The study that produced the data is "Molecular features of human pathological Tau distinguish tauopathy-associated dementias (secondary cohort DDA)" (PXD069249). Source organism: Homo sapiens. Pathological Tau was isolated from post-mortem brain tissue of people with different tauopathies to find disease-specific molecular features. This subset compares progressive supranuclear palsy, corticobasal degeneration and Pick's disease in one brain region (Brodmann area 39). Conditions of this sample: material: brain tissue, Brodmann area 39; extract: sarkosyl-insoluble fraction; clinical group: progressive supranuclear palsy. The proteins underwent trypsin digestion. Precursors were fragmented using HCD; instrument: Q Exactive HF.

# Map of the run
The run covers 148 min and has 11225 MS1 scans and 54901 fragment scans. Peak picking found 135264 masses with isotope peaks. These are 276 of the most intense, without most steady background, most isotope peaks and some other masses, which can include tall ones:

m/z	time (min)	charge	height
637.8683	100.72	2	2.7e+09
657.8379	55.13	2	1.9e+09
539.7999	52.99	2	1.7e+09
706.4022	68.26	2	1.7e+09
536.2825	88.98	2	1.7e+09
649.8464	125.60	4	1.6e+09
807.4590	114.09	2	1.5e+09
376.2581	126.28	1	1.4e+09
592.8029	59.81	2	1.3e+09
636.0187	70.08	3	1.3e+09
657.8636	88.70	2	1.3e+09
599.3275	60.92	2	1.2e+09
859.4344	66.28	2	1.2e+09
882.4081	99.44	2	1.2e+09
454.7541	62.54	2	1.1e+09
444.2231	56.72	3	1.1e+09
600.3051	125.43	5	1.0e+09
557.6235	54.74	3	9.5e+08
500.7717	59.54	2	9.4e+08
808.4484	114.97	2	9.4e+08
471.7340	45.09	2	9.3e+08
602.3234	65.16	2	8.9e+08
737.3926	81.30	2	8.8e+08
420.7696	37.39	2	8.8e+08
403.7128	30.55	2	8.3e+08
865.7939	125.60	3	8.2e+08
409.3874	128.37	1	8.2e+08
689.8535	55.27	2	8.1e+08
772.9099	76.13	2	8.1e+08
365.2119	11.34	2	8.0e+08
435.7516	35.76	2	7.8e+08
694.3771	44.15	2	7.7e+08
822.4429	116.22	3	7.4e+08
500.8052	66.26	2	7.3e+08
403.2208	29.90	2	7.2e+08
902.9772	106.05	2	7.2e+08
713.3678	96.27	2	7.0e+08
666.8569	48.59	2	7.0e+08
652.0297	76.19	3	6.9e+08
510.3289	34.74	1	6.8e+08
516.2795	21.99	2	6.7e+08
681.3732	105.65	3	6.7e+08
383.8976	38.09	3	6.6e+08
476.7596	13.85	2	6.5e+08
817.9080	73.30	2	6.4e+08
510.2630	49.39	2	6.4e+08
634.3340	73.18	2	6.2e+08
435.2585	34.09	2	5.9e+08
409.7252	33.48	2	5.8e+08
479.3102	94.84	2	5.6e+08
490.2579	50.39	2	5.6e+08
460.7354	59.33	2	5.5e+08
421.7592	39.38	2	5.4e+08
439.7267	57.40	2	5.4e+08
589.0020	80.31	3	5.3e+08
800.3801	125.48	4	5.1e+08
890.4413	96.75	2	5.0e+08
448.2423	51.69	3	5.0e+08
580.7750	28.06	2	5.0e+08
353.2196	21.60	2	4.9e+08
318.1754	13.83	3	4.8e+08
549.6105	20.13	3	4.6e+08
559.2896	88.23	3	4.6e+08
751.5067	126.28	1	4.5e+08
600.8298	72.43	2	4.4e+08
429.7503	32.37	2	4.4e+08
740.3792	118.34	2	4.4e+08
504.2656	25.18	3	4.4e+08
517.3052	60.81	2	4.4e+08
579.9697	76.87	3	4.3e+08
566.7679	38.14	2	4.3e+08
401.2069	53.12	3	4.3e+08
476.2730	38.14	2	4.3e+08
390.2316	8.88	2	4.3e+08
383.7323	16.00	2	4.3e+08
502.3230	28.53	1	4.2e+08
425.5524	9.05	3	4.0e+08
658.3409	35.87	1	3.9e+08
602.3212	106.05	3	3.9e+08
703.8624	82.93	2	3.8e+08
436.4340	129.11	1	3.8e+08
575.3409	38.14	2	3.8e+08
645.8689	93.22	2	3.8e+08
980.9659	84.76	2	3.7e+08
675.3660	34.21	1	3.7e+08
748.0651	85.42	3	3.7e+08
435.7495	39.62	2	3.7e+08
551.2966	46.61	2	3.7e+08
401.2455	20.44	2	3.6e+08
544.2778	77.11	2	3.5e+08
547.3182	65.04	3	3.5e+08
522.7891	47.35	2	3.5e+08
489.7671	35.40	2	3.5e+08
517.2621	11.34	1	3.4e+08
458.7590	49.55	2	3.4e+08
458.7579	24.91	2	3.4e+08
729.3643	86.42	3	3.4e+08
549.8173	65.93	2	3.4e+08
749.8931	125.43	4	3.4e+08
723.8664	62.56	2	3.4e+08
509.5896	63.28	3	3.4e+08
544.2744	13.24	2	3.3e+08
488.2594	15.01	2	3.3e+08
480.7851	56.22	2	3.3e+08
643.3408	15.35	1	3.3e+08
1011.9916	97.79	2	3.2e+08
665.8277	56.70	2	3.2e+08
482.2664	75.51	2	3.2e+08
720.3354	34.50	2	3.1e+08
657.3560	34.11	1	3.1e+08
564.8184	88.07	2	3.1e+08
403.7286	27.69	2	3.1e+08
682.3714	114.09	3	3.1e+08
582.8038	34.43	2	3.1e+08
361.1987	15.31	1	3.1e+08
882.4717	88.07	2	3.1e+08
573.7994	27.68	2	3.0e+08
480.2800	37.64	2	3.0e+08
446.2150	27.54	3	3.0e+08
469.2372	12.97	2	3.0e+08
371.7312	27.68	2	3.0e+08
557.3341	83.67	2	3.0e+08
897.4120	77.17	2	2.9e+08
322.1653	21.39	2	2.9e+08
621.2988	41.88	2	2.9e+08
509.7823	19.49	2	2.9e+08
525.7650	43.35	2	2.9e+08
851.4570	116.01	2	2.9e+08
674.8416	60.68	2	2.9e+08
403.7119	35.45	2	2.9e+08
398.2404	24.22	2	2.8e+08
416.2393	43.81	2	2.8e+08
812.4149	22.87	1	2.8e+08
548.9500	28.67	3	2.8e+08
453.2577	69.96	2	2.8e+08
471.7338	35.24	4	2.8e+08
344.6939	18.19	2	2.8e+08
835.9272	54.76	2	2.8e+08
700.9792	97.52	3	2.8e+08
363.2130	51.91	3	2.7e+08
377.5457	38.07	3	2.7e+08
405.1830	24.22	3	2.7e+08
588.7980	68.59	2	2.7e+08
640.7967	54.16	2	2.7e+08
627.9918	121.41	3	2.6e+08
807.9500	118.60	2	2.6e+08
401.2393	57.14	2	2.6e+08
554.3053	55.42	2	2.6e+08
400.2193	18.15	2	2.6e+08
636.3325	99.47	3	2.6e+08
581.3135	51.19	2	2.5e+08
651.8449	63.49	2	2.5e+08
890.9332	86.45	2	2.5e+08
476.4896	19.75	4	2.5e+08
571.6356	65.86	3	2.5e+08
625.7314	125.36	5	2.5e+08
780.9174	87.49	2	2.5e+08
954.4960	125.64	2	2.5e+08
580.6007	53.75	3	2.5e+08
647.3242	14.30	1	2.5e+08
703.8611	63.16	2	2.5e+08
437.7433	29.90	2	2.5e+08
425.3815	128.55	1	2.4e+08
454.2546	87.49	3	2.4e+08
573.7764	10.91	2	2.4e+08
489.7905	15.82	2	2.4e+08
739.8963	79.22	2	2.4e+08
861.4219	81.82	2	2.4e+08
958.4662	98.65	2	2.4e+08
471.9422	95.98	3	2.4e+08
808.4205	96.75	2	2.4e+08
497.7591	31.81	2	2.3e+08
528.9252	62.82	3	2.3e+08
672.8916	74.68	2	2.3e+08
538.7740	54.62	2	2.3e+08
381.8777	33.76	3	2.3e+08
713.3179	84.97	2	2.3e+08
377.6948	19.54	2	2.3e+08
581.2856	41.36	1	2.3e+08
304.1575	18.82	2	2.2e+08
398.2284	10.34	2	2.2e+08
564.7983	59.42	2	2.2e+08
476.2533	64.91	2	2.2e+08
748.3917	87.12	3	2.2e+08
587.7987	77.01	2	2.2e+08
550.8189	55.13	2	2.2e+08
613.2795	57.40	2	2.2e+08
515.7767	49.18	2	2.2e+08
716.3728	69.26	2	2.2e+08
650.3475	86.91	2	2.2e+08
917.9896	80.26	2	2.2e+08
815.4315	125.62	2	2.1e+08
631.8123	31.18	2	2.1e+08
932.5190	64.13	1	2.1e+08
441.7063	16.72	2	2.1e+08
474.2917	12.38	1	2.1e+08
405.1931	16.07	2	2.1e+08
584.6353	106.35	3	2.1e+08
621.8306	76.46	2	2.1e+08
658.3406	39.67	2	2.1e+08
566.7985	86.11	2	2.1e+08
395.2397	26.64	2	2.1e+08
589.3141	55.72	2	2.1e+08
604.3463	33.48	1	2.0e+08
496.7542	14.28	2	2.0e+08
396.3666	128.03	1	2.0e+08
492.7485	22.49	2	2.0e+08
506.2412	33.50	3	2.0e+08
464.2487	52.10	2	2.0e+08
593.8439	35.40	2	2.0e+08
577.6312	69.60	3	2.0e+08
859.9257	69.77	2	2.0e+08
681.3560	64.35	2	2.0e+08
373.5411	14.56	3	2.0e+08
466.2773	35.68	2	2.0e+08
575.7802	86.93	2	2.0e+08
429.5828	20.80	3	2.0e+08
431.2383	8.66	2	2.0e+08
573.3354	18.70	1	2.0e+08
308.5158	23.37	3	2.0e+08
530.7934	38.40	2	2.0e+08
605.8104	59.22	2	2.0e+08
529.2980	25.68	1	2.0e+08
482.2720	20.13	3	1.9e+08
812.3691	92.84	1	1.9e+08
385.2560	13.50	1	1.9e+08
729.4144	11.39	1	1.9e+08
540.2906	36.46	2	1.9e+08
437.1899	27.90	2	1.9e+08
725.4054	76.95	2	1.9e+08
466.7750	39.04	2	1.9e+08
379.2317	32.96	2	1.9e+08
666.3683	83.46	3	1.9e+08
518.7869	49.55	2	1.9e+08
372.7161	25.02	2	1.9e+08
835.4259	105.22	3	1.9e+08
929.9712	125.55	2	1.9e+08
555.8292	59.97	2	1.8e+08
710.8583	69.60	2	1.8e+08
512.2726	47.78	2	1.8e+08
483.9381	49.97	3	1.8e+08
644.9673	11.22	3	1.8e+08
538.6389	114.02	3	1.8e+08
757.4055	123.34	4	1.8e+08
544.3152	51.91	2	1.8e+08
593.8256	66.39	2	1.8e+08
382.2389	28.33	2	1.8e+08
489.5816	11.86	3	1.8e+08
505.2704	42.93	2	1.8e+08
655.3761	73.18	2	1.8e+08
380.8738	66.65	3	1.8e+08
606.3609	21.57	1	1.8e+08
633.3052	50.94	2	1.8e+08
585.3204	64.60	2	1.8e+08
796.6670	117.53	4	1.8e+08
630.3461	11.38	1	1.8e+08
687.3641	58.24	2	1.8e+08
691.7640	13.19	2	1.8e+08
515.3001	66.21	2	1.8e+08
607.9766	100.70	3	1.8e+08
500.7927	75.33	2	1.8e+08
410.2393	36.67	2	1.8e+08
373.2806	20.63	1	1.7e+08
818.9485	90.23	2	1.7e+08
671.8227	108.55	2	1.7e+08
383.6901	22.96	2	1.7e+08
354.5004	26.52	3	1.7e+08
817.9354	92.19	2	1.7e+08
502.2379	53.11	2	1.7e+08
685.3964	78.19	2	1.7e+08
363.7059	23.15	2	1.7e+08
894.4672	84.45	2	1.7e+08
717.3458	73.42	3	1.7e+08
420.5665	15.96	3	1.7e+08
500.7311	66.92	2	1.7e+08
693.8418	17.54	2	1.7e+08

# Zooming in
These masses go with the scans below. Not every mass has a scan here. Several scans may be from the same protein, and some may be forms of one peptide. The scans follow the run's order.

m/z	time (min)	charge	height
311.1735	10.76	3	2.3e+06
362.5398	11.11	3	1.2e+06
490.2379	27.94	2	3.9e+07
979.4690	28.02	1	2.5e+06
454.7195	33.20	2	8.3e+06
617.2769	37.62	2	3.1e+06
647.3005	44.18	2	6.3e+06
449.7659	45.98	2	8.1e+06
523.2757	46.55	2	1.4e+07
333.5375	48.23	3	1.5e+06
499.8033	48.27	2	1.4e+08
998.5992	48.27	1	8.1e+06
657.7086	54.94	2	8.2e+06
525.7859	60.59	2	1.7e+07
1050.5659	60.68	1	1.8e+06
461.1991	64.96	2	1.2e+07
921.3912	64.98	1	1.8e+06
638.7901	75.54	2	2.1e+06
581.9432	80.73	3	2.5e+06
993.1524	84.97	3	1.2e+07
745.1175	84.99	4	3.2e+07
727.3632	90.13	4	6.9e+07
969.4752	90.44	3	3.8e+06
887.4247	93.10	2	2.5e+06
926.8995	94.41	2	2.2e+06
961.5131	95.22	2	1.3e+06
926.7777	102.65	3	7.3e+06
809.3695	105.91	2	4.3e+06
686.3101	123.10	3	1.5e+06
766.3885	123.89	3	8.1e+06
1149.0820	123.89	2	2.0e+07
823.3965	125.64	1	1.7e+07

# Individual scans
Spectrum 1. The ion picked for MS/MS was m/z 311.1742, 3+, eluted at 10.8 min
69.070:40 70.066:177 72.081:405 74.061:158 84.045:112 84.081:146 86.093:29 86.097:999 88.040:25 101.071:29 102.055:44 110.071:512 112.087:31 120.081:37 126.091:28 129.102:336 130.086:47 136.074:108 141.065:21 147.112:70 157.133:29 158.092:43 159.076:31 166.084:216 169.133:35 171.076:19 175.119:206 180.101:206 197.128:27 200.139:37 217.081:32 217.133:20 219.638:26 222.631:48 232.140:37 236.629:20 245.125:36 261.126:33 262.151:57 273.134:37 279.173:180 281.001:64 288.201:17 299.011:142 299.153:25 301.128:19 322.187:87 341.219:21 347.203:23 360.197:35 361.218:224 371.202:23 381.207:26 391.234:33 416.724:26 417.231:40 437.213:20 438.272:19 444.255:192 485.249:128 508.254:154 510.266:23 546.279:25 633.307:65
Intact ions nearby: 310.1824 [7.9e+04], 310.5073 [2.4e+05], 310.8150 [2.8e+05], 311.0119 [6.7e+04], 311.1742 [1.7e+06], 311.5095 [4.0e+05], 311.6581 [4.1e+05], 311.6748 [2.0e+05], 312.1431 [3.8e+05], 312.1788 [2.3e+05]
Candidate sequences:
1. VAKSWQGR - good, 90%
From: Neurocan core protein (NCAN, O14594)
What each peak is:
72.081: imm V
84.045: imm Q-NH3
84.081: imm K-NH3
101.071: imm Q
112.087: imm R-NH3
158.092: y1-NH3
175.119: y1
232.140: y2
360.197: y3
381.207: y6²⁺
416.724: y7²⁺
546.279: y4
633.307: y5

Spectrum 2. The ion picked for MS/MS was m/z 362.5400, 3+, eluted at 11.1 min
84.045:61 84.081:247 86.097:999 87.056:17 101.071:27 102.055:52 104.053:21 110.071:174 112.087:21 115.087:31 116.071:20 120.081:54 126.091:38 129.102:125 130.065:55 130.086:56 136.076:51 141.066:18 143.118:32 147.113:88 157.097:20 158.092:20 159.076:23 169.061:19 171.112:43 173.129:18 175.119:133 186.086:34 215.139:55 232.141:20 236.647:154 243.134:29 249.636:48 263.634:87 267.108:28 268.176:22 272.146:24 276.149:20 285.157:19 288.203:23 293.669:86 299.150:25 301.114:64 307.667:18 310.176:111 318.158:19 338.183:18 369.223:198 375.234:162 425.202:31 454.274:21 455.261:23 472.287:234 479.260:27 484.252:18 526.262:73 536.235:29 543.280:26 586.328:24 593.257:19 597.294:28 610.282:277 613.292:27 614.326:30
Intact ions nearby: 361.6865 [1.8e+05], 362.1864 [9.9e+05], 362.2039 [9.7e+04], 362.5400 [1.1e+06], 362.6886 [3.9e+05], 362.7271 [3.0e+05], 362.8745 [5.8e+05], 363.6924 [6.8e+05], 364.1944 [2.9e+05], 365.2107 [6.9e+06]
Candidate sequences:
1. KREEAPSLR - good, 90%
What each peak is:
84.045: imm E-H2O
84.081: imm K-NH3
86.097: imm L/I
102.055: imm E
112.087: imm R-NH3
158.092: y1-NH3
175.119: y1
236.647: y4²⁺
263.634: b4-NH3²⁺
268.176: b2-NH3
272.146: b4²⁺
288.203: y2
299.150: b5-NH3²⁺
307.667: b5²⁺
375.234: y3
454.274: y4-H2O
455.261: y4-NH3
472.287: y4
479.260: y8²⁺
526.262: b4-NH3
543.280: b4
586.328: a5
597.294: b5-NH3
614.326: b5

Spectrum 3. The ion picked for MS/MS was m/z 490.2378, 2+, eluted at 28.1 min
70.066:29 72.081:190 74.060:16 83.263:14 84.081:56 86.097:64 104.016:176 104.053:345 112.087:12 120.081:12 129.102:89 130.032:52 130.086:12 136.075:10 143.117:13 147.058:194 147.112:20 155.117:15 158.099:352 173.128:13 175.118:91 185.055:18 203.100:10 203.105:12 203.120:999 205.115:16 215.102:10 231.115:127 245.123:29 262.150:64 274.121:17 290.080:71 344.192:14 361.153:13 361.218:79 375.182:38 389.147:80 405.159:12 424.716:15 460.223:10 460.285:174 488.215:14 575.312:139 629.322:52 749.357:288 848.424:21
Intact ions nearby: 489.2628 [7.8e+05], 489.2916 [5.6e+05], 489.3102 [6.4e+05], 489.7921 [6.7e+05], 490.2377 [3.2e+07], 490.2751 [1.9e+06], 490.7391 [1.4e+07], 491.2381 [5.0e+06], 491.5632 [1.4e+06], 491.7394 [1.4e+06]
Candidate sequences:
1. MVC[Propionamide]DVVSR - good, 90%
From: Guanine nucleotide-binding protein G(o) subunit alpha (GNAO1, P09471)
What each peak is:
72.081: imm V
104.053: imm M
112.087: imm R-NH3
175.118: y1
203.120: a2
215.102: DV internal
231.115: b2
245.123: y2-NH3
262.150: y2
274.121: VC[Propionamide] internal
290.080: C[Propionamide]D internal
344.192: y3-NH3
361.218: y3
375.182: y6²⁺
389.147: VC[Propionamide]D internal
405.159: b3
424.716: y7²⁺
460.285: y4
488.215: VC[Propionamide]DV internal
575.312: y5
749.357: y6
848.424: y7

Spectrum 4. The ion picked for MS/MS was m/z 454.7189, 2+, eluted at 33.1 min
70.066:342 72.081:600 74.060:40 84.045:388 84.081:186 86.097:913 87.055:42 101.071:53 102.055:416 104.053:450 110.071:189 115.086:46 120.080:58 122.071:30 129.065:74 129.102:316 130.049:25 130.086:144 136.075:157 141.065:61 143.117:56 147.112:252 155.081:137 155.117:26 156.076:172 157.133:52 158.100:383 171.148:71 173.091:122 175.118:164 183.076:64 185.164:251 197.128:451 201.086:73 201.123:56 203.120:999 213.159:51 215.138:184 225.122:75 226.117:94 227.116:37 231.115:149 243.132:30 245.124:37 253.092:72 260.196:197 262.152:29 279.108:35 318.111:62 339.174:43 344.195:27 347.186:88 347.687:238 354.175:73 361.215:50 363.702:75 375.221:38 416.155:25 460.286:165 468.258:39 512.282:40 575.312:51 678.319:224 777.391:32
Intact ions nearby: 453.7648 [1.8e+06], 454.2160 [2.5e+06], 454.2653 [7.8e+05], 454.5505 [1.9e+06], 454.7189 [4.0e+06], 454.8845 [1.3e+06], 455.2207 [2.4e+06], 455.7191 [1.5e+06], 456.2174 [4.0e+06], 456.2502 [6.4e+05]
Against scan 3, the neutral mass is about 71.04 Da lighter. Recurring here: that scan's b2, y1, y2, y3, y4 and y5. Moved by the same mass: that scan's y6 to 678.319, y7 to 777.391.
Candidate sequences:
1. MVCDVVSR - firm, 99%
From: Guanine nucleotide-binding protein G(o) subunit alpha (GNAO1, P09471)
What each peak is:
72.081: imm V
104.053: imm M
175.118: y1
203.120: a2
231.115: b2
245.124: y2-NH3
262.152: y2
318.111: VCD internal
344.195: y3-NH3
361.215: y3
460.286: y4
575.312: y5
678.319: y6
777.391: y7

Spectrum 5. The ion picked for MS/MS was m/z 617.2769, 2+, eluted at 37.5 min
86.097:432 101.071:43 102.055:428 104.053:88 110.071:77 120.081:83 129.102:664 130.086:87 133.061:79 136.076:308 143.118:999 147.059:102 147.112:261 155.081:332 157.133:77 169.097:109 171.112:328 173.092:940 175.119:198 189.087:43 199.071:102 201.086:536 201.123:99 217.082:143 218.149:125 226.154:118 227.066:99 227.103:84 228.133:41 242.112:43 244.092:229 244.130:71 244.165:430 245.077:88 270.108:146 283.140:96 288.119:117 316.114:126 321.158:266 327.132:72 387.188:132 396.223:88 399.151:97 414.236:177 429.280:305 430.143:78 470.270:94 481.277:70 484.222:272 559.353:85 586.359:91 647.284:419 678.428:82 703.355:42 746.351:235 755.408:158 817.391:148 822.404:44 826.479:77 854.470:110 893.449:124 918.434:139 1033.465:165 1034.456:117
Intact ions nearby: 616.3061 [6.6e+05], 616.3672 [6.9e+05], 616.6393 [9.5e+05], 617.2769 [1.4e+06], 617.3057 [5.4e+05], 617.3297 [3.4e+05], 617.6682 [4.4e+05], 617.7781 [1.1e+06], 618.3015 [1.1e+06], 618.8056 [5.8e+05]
Candidate sequences:
1. AEDTAVYYCAK - firm, 99%
From: Immunoglobulin heavy variable 3-30-5 (IGHV3-30-5, P0DP03) (or a close relative)
What each peak is:
102.055: imm E
129.102: y1-H2O
130.086: y1-NH3
136.076: imm Y
147.112: y1
173.092: a2
201.086: b2
201.123: y2-NH3
218.149: y2
288.119: a3
316.114: b3
321.158: y3
387.188: DTAV internal
399.151: b4-H2O
430.143: YYC internal
484.222: y4
647.284: y5
746.351: y6
817.391: y7
918.434: y8
1033.465: y9

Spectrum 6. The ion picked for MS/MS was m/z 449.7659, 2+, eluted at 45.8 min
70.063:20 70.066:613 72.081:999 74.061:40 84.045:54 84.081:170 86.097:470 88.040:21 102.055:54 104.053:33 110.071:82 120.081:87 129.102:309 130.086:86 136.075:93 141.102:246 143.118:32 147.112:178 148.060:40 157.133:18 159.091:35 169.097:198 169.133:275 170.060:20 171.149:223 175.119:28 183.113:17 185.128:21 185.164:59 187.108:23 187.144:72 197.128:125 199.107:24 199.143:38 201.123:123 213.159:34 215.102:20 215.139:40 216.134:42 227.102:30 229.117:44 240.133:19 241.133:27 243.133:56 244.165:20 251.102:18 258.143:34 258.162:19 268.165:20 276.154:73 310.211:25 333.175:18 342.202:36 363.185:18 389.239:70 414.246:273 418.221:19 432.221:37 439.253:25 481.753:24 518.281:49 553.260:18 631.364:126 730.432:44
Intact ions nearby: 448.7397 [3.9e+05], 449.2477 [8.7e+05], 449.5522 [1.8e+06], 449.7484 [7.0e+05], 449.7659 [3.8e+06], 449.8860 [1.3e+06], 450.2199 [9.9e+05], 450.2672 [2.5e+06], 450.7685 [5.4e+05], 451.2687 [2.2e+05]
Candidate sequences:
1. APVLELEK - firm, 99%
From: Neurocan core protein (NCAN, O14594)
What each peak is:
70.066: imm P
72.081: imm V
84.045: imm E-H2O
84.081: imm K-NH3
86.097: imm L/I
102.055: imm E
129.102: y1-H2O
130.086: y1-NH3
141.102: a2
147.112: y1
169.097: b2
169.133: PV-CO internal
185.164: VL-CO internal
197.128: PV internal
213.159: VL internal
215.139: LE-CO internal
243.133: LE internal
258.143: y2-H2O
268.165: b3
276.154: y2
310.211: PVL internal
342.202: VLE internal
389.239: y3
414.246: y7²⁺
439.253: PVLE internal
518.281: y4
631.364: y5
730.432: y6

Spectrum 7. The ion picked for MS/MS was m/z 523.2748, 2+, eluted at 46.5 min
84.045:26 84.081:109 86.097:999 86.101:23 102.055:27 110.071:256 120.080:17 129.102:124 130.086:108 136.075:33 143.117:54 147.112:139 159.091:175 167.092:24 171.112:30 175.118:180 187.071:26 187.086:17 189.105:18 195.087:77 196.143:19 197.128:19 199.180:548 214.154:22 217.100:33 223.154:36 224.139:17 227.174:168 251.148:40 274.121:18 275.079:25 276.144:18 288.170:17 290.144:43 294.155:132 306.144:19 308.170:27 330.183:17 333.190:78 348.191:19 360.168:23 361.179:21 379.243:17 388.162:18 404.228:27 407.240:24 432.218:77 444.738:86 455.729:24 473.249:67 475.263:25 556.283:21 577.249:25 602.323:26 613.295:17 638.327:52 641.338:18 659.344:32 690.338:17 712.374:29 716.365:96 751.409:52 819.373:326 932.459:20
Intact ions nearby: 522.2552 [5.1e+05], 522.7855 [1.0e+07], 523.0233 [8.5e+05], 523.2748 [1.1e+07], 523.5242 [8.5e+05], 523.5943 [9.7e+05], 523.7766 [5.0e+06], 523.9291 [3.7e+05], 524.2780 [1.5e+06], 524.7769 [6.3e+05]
Candidate sequences:
1. LLCGGGIAADR - firm, 99%
From: Aldehyde dehydrogenase, mitochondrial (ALDH2, P05091)
What each peak is:
86.097: imm L/I
143.117: GI-CO internal
171.112: GI internal
175.118: y1
187.071: AD internal
189.105: LC-CO internal
199.180: a2
217.100: LC internal
227.174: b2
274.121: LCG internal
275.079: CGGG internal
290.144: y2
330.183: b3
361.179: y3
432.218: y4
602.323: y6
641.338: y7-H2O
659.344: y7
716.365: y8
819.373: y9
932.459: y10
Probably mixed in: VGHLYAAWK (2+, m/z 522.78): y1 147.112, b3 294.155, y2 333.190, y3 404.228, b4 407.240, y4 475.263, y5 638.327, b7 712.374, y6 751.409

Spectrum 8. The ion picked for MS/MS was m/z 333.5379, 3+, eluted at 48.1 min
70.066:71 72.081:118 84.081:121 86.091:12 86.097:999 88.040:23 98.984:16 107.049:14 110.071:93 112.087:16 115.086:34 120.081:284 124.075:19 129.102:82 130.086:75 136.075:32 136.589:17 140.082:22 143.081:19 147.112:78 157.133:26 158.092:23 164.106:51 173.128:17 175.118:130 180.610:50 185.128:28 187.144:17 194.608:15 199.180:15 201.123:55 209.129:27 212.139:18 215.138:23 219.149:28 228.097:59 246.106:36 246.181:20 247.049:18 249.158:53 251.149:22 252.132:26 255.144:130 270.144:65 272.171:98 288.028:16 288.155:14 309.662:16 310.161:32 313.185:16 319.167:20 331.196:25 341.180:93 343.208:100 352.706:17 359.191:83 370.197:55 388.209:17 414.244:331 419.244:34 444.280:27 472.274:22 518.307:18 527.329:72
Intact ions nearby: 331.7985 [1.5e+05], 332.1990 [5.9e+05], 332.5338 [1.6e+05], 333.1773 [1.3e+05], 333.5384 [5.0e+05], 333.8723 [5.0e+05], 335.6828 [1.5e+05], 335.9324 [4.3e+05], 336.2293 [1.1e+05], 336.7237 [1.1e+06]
Candidate sequences:
1. LSSAIIAAPR - firm, 99%
From: Neurocan core protein (NCAN, O14594)
What each peak is:
70.066: imm P
86.097: imm L/I
112.087: imm R-NH3
115.086: AA-CO internal
136.589: y2²⁺
143.081: AA internal
157.133: AI-CO internal
158.092: y1-NH3
173.128: a2
175.118: y1
185.128: AI internal
201.123: b2
228.097: SSA-H2O internal
246.106: SSA internal
255.144: y2-NH3
270.144: b3-H2O
272.171: y2
288.155: b3
331.196: a4
341.180: b4-H2O
343.208: y3
359.191: b4
414.244: y4
444.280: a5
472.274: b5
527.329: y5

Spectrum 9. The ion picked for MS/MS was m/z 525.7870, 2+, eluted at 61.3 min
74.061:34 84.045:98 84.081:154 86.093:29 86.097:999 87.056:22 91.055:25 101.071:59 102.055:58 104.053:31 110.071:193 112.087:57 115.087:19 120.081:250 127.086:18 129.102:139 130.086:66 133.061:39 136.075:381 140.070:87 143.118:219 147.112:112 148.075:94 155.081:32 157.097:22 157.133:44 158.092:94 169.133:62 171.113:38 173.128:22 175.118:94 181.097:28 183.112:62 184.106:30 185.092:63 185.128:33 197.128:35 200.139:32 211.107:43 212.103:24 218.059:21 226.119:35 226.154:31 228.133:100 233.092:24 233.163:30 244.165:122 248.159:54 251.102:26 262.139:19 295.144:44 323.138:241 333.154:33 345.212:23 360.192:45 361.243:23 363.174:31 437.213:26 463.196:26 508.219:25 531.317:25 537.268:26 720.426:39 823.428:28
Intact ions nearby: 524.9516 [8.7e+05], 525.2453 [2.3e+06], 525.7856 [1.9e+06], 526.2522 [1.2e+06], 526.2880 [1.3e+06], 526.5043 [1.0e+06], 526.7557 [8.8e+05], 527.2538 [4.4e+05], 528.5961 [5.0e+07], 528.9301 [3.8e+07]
Candidate sequences:
1. INCPVYITK - firm, 99%
From: Dihydropyrimidinase-related protein 1 (CRMP1, Q14194)
What each peak is:
74.061: imm T
84.081: imm K-NH3
86.097: imm L/I
87.056: imm N
129.102: y1-H2O
130.086: y1-NH3
136.075: imm Y
147.112: y1
200.139: a2
211.107: b2-NH3
228.133: b2
248.159: y2
360.192: PVY internal
361.243: y3
463.196: CPVY internal
720.426: y6
823.428: y7

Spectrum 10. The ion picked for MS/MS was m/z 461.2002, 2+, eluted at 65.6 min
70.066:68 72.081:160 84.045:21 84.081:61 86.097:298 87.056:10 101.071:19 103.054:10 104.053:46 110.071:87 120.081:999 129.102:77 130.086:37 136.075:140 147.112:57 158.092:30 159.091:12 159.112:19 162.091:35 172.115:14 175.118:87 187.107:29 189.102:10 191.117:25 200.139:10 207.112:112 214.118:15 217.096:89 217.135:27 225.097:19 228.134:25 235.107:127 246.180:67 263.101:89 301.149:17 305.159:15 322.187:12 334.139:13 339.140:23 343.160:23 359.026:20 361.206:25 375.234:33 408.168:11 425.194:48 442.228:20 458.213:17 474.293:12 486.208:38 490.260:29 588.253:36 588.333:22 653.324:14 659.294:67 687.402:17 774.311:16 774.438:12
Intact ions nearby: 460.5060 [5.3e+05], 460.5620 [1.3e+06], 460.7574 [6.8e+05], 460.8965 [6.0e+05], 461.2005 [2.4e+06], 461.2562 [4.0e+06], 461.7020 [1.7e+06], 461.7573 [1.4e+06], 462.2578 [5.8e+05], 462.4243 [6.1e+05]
Candidate sequences:
1. FDAYCFR - firm, 99%
From: Neurocan core protein (NCAN, O14594)
What each peak is:
120.081: imm F
136.075: imm Y
158.092: y1-NH3
175.118: y1
235.107: a2
263.101: b2
305.159: y2-NH3
322.187: y2
334.139: b3
408.168: y3-NH3
425.194: y3
588.253: y4
659.294: y5
Probably mixed in: FSVNLDVK (2+, m/z 461.26): y1 147.112, y2 246.180, y3 361.206, y4 474.293, y5 588.333, y6 687.402

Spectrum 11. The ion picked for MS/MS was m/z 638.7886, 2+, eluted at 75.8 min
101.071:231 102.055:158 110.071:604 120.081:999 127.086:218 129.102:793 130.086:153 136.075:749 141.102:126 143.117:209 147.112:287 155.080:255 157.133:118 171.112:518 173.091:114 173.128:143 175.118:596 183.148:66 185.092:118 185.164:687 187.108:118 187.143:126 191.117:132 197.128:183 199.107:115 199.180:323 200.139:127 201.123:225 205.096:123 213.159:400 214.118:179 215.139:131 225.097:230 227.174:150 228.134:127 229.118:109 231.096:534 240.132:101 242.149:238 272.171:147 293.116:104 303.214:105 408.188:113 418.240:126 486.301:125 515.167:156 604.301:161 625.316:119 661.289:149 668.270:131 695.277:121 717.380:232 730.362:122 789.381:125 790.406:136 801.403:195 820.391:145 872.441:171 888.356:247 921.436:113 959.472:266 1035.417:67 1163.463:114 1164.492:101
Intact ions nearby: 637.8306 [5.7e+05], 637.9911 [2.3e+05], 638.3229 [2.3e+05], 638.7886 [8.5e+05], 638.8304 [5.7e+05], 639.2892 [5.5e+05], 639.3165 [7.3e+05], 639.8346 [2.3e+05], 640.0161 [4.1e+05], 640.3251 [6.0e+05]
Candidate sequences:
1. IGAFGYMECSAK - firm, 99%
From: Transforming protein RhoA (RHOA, P61586)
What each peak is:
102.055: imm E
120.081: imm F
129.102: y1-H2O
130.086: y1-NH3
136.075: imm Y
143.117: a2
147.112: y1
171.112: b2
200.139: y2-H2O
201.123: y2-NH3
242.149: b3
408.188: y4
668.270: y6
888.356: y8
1035.417: y9
1163.463: y11

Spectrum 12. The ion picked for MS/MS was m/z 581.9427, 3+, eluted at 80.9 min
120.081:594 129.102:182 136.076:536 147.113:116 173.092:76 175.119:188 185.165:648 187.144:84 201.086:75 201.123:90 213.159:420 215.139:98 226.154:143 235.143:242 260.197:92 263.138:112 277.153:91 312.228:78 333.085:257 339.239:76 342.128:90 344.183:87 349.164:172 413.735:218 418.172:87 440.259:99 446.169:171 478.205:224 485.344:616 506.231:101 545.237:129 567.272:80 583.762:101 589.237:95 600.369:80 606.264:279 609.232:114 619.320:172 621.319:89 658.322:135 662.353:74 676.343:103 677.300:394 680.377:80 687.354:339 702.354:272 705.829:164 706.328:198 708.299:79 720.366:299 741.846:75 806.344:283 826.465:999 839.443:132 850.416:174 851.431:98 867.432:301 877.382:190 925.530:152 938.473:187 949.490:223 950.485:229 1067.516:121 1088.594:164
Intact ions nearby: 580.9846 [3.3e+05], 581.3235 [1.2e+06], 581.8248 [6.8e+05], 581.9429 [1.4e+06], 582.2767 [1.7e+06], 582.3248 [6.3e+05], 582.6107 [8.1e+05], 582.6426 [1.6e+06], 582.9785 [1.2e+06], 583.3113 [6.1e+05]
Candidate sequences:
1. DRYALTFAEAQEACR - firm, 99%
From: Neurocan core protein (NCAN, O14594)
What each peak is:
120.081: imm F
136.076: imm Y
175.119: y1
349.164: y3
418.172: b3-NH3
478.205: y4
506.231: b4
589.237: y5-NH3
606.264: y5
619.320: b5
677.300: y6
702.354: b6-H2O
720.366: b6
806.344: y7
839.443: a7
850.416: b7-NH3
867.432: b7
877.382: y8
938.473: b8
1067.516: b9
Probably mixed in: VLCGGDIYVPEDPKLK (3+, m/z 582.64): y1 147.113, b2 213.159, y2 260.197, y4 485.344, b6 545.237, y5 600.369, b7 658.322, y7 826.465, y8 925.530, y9 1088.594

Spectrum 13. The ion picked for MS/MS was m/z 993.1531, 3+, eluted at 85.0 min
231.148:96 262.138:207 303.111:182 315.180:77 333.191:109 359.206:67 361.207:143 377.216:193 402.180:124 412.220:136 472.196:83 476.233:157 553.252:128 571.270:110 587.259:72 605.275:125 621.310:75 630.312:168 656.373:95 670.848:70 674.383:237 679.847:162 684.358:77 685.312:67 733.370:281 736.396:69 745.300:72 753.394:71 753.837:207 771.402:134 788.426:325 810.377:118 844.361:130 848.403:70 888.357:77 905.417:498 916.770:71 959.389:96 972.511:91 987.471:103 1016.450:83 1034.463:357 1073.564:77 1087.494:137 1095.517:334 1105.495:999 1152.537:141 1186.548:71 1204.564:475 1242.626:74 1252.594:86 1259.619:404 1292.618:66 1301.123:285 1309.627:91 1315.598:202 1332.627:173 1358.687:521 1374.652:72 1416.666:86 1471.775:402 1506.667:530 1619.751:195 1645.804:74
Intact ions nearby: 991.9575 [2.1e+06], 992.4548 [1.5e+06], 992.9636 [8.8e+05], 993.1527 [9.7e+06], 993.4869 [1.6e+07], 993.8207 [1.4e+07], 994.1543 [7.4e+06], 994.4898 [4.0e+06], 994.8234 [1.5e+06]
Candidate sequences:
1. KTFPTVNPSTGEVIC[Propionamide]QVAEGDKEDVDK - good, 90%
From: Aldehyde dehydrogenase, mitochondrial (ALDH2, P05091)
What each peak is:
262.138: y2
303.111: C[Propionamide]Q internal
359.206: b3-H2O
361.207: y3
377.216: b3
402.180: C[Propionamide]QV internal
412.220: PTVN internal
476.233: y4
553.252: y10²⁺
571.270: PSTGEV internal
587.259: y5-H2O
605.275: y5
621.310: b12-H2O²⁺
630.312: b12²⁺
656.373: b6-H2O
670.848: b13-H2O²⁺
674.383: b6
679.847: b13²⁺
733.370: y6
736.396: b14²⁺
753.837: y13²⁺
771.402: b7-NH3
788.426: b7
810.377: y14²⁺
848.403: y7
905.417: y8
916.770: y25³⁺
972.511: b9
987.471: p-NH3³⁺
1016.450: y9-H2O
1034.463: y9
1073.564: b10
1087.494: y10-H2O
1095.517: y20²⁺
1105.495: y10
1152.537: y21²⁺
1186.548: y11-H2O
1204.564: y11
1252.594: y23²⁺
1259.619: b12
1301.123: y24²⁺
1315.598: y12-NH3
1332.627: y12
1358.687: b13
1374.652: y25²⁺
1416.666: y26-NH3²⁺
1471.775: b14
1506.667: y13
1619.751: y14
1645.804: b15

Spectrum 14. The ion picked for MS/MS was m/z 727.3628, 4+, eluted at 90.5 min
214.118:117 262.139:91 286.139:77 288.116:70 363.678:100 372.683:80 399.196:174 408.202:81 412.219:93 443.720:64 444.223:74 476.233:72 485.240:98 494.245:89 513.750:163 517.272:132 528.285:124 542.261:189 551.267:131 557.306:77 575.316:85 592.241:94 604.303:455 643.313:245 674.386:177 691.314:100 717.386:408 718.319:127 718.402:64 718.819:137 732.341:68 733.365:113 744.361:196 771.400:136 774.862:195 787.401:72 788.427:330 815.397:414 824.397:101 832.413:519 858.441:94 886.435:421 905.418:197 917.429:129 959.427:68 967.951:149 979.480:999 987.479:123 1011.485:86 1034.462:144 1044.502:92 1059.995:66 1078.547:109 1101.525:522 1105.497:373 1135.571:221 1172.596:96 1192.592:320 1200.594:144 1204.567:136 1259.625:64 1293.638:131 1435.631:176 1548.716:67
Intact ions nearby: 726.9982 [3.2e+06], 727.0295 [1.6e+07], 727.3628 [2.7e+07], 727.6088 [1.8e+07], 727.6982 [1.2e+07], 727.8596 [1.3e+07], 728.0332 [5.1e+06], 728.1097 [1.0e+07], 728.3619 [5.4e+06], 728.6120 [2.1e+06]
Against scan 13, the neutral mass is about 71.02 Da lighter. The peaks in common include scan 13's b12, y2, y4, y6, y8, y9, y10 and y11. Shifted by that mass, divided by the ion's charge: that scan's y13 to 1435.631, y13²⁺ to 718.319, y14 to 1548.716, y14²⁺ to 774.862, y20²⁺ to 1059.995.
Candidate sequences:
1. KTFPTVNPSTGEVICQVAEGDKEDVDK - good, 90%
From: Aldehyde dehydrogenase, mitochondrial (ALDH2, P05091)
What each peak is:
262.139: y2
286.139: PST internal
288.116: TGE internal
412.219: PTVN internal
444.223: VICQ internal
476.233: y4
557.306: b5-H2O
575.316: b5
674.386: b6
718.319: y13²⁺
718.819: y13²⁺ isotope
733.365: y6
771.400: b7-NH3
774.862: y14²⁺
788.427: b7
815.397: y15-H2O²⁺
824.397: y15²⁺
905.418: y8
917.429: y17²⁺
967.951: y18²⁺
1034.462: y9
1059.995: y20²⁺
1105.497: y10
1204.567: y11
1259.625: b12
1435.631: y13
1548.716: y14

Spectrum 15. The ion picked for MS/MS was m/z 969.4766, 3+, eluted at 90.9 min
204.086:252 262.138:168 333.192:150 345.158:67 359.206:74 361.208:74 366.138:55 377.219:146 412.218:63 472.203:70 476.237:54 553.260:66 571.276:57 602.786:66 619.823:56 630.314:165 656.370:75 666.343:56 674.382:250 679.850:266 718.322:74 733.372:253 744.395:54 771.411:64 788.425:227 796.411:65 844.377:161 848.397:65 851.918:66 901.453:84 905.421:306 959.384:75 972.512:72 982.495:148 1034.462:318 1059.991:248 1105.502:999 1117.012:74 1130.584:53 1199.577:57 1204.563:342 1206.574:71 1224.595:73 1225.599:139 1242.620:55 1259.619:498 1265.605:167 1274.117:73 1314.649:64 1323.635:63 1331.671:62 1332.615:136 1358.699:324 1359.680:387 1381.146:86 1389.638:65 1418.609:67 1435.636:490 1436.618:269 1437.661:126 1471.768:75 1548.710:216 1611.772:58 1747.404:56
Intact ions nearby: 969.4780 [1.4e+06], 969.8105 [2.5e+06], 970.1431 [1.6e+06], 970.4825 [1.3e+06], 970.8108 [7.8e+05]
Same neutral mass as scan 14, at another charge and at about the same time. Recurring here: scan 14's y8, y9, y10, y11, y13, y13²⁺, y14 and y20²⁺.
Candidate sequences:
1. KTFPTVNPSTGEVICQVAEGDKEDVDK - firm, 99%
From: Aldehyde dehydrogenase, mitochondrial (ALDH2, P05091)
What each peak is:
262.138: y2
345.158: ICQ internal
359.206: b3-H2O
361.208: y3
377.219: b3
412.218: PTVN internal
472.203: PSTGE internal
476.237: y4
553.260: y10²⁺
602.786: y11²⁺
630.314: b12²⁺
656.370: b6-H2O
674.382: b6
679.850: b13²⁺
718.322: y13²⁺
733.372: y6
771.411: b7-NH3
788.425: b7
848.397: y7
851.918: b16²⁺
901.453: b17²⁺
905.421: y8
972.512: b9
1034.462: y9
1059.991: y20²⁺
1105.502: y10
1117.012: y21²⁺
1130.584: b11
1204.563: y11
1259.619: b12
1265.605: y24²⁺
1314.649: b25-NH3²⁺
1332.615: y12
1358.699: b13
1381.146: y26-NH3²⁺
1389.638: y26²⁺
1418.609: y13-NH3
1435.636: y13
1471.768: b14
1548.710: y14

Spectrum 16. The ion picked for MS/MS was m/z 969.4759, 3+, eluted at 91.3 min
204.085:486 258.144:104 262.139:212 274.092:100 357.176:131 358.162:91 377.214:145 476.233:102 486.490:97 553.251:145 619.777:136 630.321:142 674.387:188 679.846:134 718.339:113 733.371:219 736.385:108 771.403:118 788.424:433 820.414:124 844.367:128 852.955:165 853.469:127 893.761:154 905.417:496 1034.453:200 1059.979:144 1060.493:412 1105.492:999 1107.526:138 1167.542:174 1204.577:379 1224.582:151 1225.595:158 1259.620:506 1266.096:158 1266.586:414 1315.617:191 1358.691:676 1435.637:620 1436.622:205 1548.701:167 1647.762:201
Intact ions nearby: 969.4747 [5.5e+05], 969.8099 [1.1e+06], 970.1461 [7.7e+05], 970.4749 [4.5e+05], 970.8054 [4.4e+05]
The same precursor as scan 15 and at about the same time. Recurring here: that scan's y8, y9, y10, y10²⁺, y11, y13, y14 and y20²⁺.
Candidate sequences:
1. KTFPTVNPSTGEVICQVAEGDKEDVDK - firm, 99%
From: Aldehyde dehydrogenase, mitochondrial (ALDH2, P05091)
What each peak is:
258.144: KE internal
262.139: y2
357.176: VAEG internal
377.214: b3
476.233: y4
553.251: y10²⁺
630.321: b12²⁺
674.387: b6
679.846: b13²⁺
733.371: y6
736.385: b14²⁺
771.403: b7-NH3
788.424: b7
905.417: y8
1034.453: y9
1059.979: y20²⁺
1105.492: y10
1204.577: y11
1259.620: b12
1315.617: y12-NH3
1358.691: b13
1435.637: y13
1548.701: y14
1647.762: y15

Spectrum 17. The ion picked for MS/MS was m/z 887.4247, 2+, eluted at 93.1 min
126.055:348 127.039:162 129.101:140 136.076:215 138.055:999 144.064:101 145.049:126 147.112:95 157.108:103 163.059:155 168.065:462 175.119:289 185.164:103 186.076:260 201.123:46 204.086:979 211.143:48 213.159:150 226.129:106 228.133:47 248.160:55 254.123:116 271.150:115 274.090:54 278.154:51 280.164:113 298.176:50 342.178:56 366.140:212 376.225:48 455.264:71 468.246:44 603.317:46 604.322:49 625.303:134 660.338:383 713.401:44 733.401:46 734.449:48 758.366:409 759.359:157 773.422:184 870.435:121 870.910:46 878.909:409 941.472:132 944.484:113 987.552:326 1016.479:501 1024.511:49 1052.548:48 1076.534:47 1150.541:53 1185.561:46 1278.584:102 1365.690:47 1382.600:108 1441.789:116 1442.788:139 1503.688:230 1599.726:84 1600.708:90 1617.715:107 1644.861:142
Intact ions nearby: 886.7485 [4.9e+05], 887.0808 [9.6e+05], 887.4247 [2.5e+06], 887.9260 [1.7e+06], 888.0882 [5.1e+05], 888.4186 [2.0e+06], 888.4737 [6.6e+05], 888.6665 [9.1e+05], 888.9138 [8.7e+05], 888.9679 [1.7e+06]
Candidate sequences:
1. RNPQELYDVYCFAR - good, 90%
From: Neurocan core protein (NCAN, O14594)
What each peak is:
136.076: imm Y
157.108: y1-H2O
175.119: y1
254.123: b2-NH3
271.150: b2
468.246: PQEL internal
625.303: b5
758.366: y6
878.909: p-NH3²⁺
1016.479: b8
1278.584: y10
1503.688: y12
1599.726: b13
1600.708: y13-NH3
1617.715: y13

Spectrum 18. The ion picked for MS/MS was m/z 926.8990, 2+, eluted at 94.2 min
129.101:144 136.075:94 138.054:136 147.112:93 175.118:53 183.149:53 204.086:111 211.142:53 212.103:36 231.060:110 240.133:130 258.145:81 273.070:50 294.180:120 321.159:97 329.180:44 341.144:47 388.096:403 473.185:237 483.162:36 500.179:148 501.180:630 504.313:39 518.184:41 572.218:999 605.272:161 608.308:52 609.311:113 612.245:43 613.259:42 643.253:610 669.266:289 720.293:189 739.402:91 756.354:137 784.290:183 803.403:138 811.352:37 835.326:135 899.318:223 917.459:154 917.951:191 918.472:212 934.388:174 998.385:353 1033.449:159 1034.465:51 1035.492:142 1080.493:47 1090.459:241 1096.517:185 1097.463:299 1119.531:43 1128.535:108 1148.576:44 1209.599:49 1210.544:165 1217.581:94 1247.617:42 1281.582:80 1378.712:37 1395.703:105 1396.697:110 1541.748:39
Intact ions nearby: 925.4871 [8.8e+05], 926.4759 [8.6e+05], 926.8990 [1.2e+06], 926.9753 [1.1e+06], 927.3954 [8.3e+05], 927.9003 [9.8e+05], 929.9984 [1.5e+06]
Candidate sequences: no reliable match

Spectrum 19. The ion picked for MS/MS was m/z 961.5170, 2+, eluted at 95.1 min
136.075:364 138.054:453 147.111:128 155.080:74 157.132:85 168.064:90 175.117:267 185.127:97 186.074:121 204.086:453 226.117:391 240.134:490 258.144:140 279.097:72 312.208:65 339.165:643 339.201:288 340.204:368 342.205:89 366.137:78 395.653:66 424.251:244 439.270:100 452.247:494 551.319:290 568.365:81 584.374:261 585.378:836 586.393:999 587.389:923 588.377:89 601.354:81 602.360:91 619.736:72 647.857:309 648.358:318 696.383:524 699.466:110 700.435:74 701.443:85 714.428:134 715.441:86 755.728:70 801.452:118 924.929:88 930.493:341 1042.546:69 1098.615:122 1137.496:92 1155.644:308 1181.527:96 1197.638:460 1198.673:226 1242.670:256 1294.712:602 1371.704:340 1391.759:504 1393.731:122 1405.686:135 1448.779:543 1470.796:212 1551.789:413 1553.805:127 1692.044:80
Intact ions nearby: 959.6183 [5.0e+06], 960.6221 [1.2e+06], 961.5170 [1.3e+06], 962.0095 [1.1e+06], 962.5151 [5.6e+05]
Candidate sequences:
1. GTVLCGPPPAVENASLIGAR - good, 90%
From: Neurocan core protein (NCAN, O14594)
What each peak is:
175.117: y1
240.134: b3-H2O
258.144: b3
647.857: y13²⁺
648.358: y13²⁺ isotope
696.383: y14²⁺
801.452: y8
930.493: y9
1294.712: y13
1391.759: y14
1448.779: y15
1551.789: y16

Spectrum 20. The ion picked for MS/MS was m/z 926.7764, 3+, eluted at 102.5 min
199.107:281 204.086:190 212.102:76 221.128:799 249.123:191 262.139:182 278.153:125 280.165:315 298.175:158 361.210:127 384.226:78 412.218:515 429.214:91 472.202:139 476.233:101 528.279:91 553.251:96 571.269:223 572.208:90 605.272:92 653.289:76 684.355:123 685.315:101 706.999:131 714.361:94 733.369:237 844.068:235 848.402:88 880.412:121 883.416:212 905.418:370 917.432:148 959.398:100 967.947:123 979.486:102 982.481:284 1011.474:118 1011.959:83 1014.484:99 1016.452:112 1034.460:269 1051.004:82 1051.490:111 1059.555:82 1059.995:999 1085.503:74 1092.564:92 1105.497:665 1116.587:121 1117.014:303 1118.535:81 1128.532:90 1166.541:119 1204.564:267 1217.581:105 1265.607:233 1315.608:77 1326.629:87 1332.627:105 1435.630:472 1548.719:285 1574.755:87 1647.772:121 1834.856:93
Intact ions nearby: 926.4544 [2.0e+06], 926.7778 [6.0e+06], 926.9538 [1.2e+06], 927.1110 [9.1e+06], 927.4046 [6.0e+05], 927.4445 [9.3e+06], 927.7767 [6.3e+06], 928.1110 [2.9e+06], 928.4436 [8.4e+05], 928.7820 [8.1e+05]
Compared with scan 16, the neutral mass is about 128.10 Da lighter. The peaks in common include scan 16's y9, y10, y10²⁺, y11, y13, y14, y15 and y20²⁺. Moved by the same mass: scan 16's b3 to 249.123 (b2 here).
Candidate sequences:
1. TFPTVNPSTGEVICQVAEGDKEDVDK - firm, 99%
From: Aldehyde dehydrogenase, mitochondrial (ALDH2, P05091)
What each peak is:
199.107: PT internal
212.102: NP internal
221.128: a2
249.123: b2
262.139: y2
280.165: PTV-H2O internal
298.175: PTV internal
361.210: y3
412.218: PTVN internal
429.214: b4-H2O
472.202: PSTGE internal
476.233: y4
528.279: b5-H2O
553.251: y10²⁺
571.269: PSTGEV internal
605.272: y5
733.369: y6
844.068: y24³⁺
848.402: y7
880.412: y16-NH3²⁺
905.418: y8
917.432: y17²⁺
967.947: y18²⁺
1011.474: y19²⁺
1016.452: y9-H2O
1034.460: y9
1051.490: y20-NH3²⁺
1059.995: y20²⁺
1105.497: y10
1117.014: y21²⁺
1166.541: y22²⁺
1204.564: y11
1265.607: y24²⁺
1315.608: y12-NH3
1332.627: y12
1435.630: y13
1548.719: y14
1574.755: b15
1647.772: y15

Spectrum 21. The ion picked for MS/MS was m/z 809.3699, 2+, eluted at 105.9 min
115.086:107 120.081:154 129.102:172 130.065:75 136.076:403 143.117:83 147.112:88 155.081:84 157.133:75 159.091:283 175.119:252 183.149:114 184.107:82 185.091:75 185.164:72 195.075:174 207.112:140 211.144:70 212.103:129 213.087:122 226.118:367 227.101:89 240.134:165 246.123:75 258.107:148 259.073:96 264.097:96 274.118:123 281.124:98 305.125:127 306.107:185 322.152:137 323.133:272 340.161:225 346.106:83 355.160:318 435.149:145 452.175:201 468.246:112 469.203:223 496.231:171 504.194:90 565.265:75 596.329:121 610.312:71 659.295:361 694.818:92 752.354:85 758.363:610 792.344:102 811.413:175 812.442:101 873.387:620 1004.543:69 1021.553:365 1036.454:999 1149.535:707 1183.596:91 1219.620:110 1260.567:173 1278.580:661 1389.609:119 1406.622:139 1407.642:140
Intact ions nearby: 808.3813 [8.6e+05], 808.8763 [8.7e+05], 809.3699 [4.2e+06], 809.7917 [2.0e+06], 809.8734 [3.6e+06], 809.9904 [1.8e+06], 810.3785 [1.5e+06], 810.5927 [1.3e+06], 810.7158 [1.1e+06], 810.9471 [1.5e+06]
Relative to scan 17, the neutral mass is about 156.11 Da lighter. Shared peaks include scan 17's y1, y6 and y10. Shifted by that mass: scan 17's b5 to 469.203 (b4 here).
Candidate sequences:
1. NPQELYDVYCFAR - firm, 99%
From: Neurocan core protein (NCAN, O14594)
What each peak is:
120.081: imm F
136.076: imm Y
175.119: y1
184.107: a2
195.075: b2-NH3
212.103: b2
226.118: PQ internal
258.107: QE internal
322.152: b3-H2O
323.133: b3-NH3
340.161: b3
355.160: PQE internal
452.175: b4-NH3
468.246: PQEL internal
469.203: b4
496.231: y4
565.265: b5-NH3
659.295: y5
694.818: y11-H2O²⁺
752.354: y12²⁺
758.363: y6
873.387: y7
1036.454: y8
1149.535: y9
1260.567: y10-H2O
1278.580: y10
1389.609: y11-NH3

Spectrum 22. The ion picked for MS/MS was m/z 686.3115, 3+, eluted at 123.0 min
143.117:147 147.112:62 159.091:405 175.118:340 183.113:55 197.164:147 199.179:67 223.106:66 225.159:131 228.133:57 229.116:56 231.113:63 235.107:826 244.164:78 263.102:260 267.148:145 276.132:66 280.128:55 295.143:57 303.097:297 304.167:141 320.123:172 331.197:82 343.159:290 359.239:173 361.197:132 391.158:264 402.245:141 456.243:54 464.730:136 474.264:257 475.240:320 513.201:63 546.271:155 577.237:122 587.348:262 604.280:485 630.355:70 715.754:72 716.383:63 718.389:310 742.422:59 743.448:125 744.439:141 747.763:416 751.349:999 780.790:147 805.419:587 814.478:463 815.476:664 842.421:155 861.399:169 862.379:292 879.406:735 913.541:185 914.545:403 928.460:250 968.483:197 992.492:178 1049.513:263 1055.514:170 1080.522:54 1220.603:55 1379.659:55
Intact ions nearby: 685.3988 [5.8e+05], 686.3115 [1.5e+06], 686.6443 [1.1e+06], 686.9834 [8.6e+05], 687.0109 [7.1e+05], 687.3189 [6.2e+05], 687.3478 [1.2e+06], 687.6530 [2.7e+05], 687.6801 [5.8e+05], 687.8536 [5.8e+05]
Candidate sequences:
1. DFQWTDNTGLQFENWR - firm, 99%
From: Neurocan core protein (NCAN, O14594)
What each peak is:
159.091: imm W
175.118: y1
235.107: a2
263.102: b2
276.132: FQ internal
361.197: y2
391.158: b3
475.240: y3
577.237: b4
604.280: y4
751.349: y5
861.399: y6-H2O
862.379: y6-NH3
879.406: y6
992.492: y7
1049.513: y8
Probably mixed in: LDNLVAILDINR (2+, m/z 684.90): b2 229.116, b3 343.159, y3 402.245, b4 456.243, y5 630.355, y7 814.478, y8 913.541

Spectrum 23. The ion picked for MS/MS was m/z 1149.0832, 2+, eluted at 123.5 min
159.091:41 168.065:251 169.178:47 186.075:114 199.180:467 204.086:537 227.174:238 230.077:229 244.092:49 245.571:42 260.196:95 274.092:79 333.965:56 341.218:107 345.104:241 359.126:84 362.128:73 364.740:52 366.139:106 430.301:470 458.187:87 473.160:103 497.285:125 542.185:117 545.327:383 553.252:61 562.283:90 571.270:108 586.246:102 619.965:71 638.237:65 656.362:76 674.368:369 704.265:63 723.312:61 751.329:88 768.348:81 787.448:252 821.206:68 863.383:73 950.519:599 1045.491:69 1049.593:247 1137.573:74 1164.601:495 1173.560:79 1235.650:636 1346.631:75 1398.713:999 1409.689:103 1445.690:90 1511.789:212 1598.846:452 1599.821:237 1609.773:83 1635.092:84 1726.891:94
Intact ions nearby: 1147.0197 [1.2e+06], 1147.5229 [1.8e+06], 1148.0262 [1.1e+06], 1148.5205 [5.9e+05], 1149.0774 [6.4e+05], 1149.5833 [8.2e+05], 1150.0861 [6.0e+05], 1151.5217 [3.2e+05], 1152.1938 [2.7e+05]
Candidate sequences:
1. IINDDQSLYADVYLEDGLIK - firm, 99%
From: Dihydropyrimidinase-related protein 1 (CRMP1, Q14194)
What each peak is:
199.180: a2
227.174: b2
230.077: ND internal
244.092: DQ internal
260.196: y2
341.218: b3
345.104: NDD internal
430.301: y4
458.187: INDD internal
473.160: NDDQ internal
545.327: y5
553.252: b5-H2O
571.270: b5
656.362: y6-H2O
674.368: y6
768.348: b7-H2O
787.448: y7
950.519: y8
1045.491: b9-NH3
1049.593: y9
1164.601: y10
1235.650: y11
1398.713: y12
1511.789: y13
1598.846: y14
1726.891: y15

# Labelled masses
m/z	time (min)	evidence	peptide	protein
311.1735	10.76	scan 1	VAKSWQGR	NCAN
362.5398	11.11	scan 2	KREEAPSLR	-
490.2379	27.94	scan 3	MVC[Propionamide]DVVSR	GNAO1
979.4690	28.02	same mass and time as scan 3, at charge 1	MVC[Propionamide]DVVSR	GNAO1
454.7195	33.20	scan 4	MVCDVVSR	GNAO1
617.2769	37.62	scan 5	AEDTAVYYCAK	IGHV3-30-5 (or a close relative)
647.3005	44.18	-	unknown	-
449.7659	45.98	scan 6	APVLELEK	NCAN
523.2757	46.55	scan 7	LLCGGGIAADR	ALDH2
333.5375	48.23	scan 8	LSSAIIAAPR	NCAN
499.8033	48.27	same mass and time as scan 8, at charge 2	LSSAIIAAPR	NCAN
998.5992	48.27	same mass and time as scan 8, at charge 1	LSSAIIAAPR	NCAN
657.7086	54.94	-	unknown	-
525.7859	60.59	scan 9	INCPVYITK	CRMP1
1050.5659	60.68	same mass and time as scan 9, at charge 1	INCPVYITK	CRMP1
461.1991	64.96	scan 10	FDAYCFR	NCAN
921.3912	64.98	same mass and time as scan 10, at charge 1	FDAYCFR	NCAN
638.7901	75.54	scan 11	IGAFGYMECSAK	RHOA
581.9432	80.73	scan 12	DRYALTFAEAQEACR	NCAN
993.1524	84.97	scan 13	KTFPTVNPSTGEVIC[Propionamide]QVAEGDKEDVDK	ALDH2
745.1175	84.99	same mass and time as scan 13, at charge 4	KTFPTVNPSTGEVIC[Propionamide]QVAEGDKEDVDK	ALDH2
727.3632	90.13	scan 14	KTFPTVNPSTGEVICQVAEGDKEDVDK	ALDH2
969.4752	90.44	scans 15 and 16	KTFPTVNPSTGEVICQVAEGDKEDVDK	ALDH2
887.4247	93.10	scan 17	RNPQELYDVYCFAR	NCAN
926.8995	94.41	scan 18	unknown	-
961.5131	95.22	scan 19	GTVLCGPPPAVENASLIGAR	NCAN
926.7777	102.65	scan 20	TFPTVNPSTGEVICQVAEGDKEDVDK	ALDH2
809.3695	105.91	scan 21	NPQELYDVYCFAR	NCAN
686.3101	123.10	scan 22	DFQWTDNTGLQFENWR	NCAN
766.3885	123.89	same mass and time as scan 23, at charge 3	IINDDQSLYADVYLEDGLIK	CRMP1
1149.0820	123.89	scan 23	IINDDQSLYADVYLEDGLIK	CRMP1
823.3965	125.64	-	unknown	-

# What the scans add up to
- Scans 1, 6, 8, 10, 12, 17, 19, 21 and 22: 9 peptides of Neurocan core protein (NCAN, O14594). These scans cover residues 103-110, 169-193, 243-256, 351-357, 582-589, 1155-1170 and 1211-1230 of its 1321 residues.
- Scans 7, 13, 14, 15, 16 and 20: 3 peptides of Aldehyde dehydrogenase, mitochondrial (ALDH2, P05091). These scans cover residues 52-78 and 384-394 of its 517 residues.
- Scans 9 and 23: 2 peptides of Dihydropyrimidinase-related protein 1 (CRMP1, Q14194). These scans cover residues 24-43 and 246-254 of its 572 residues.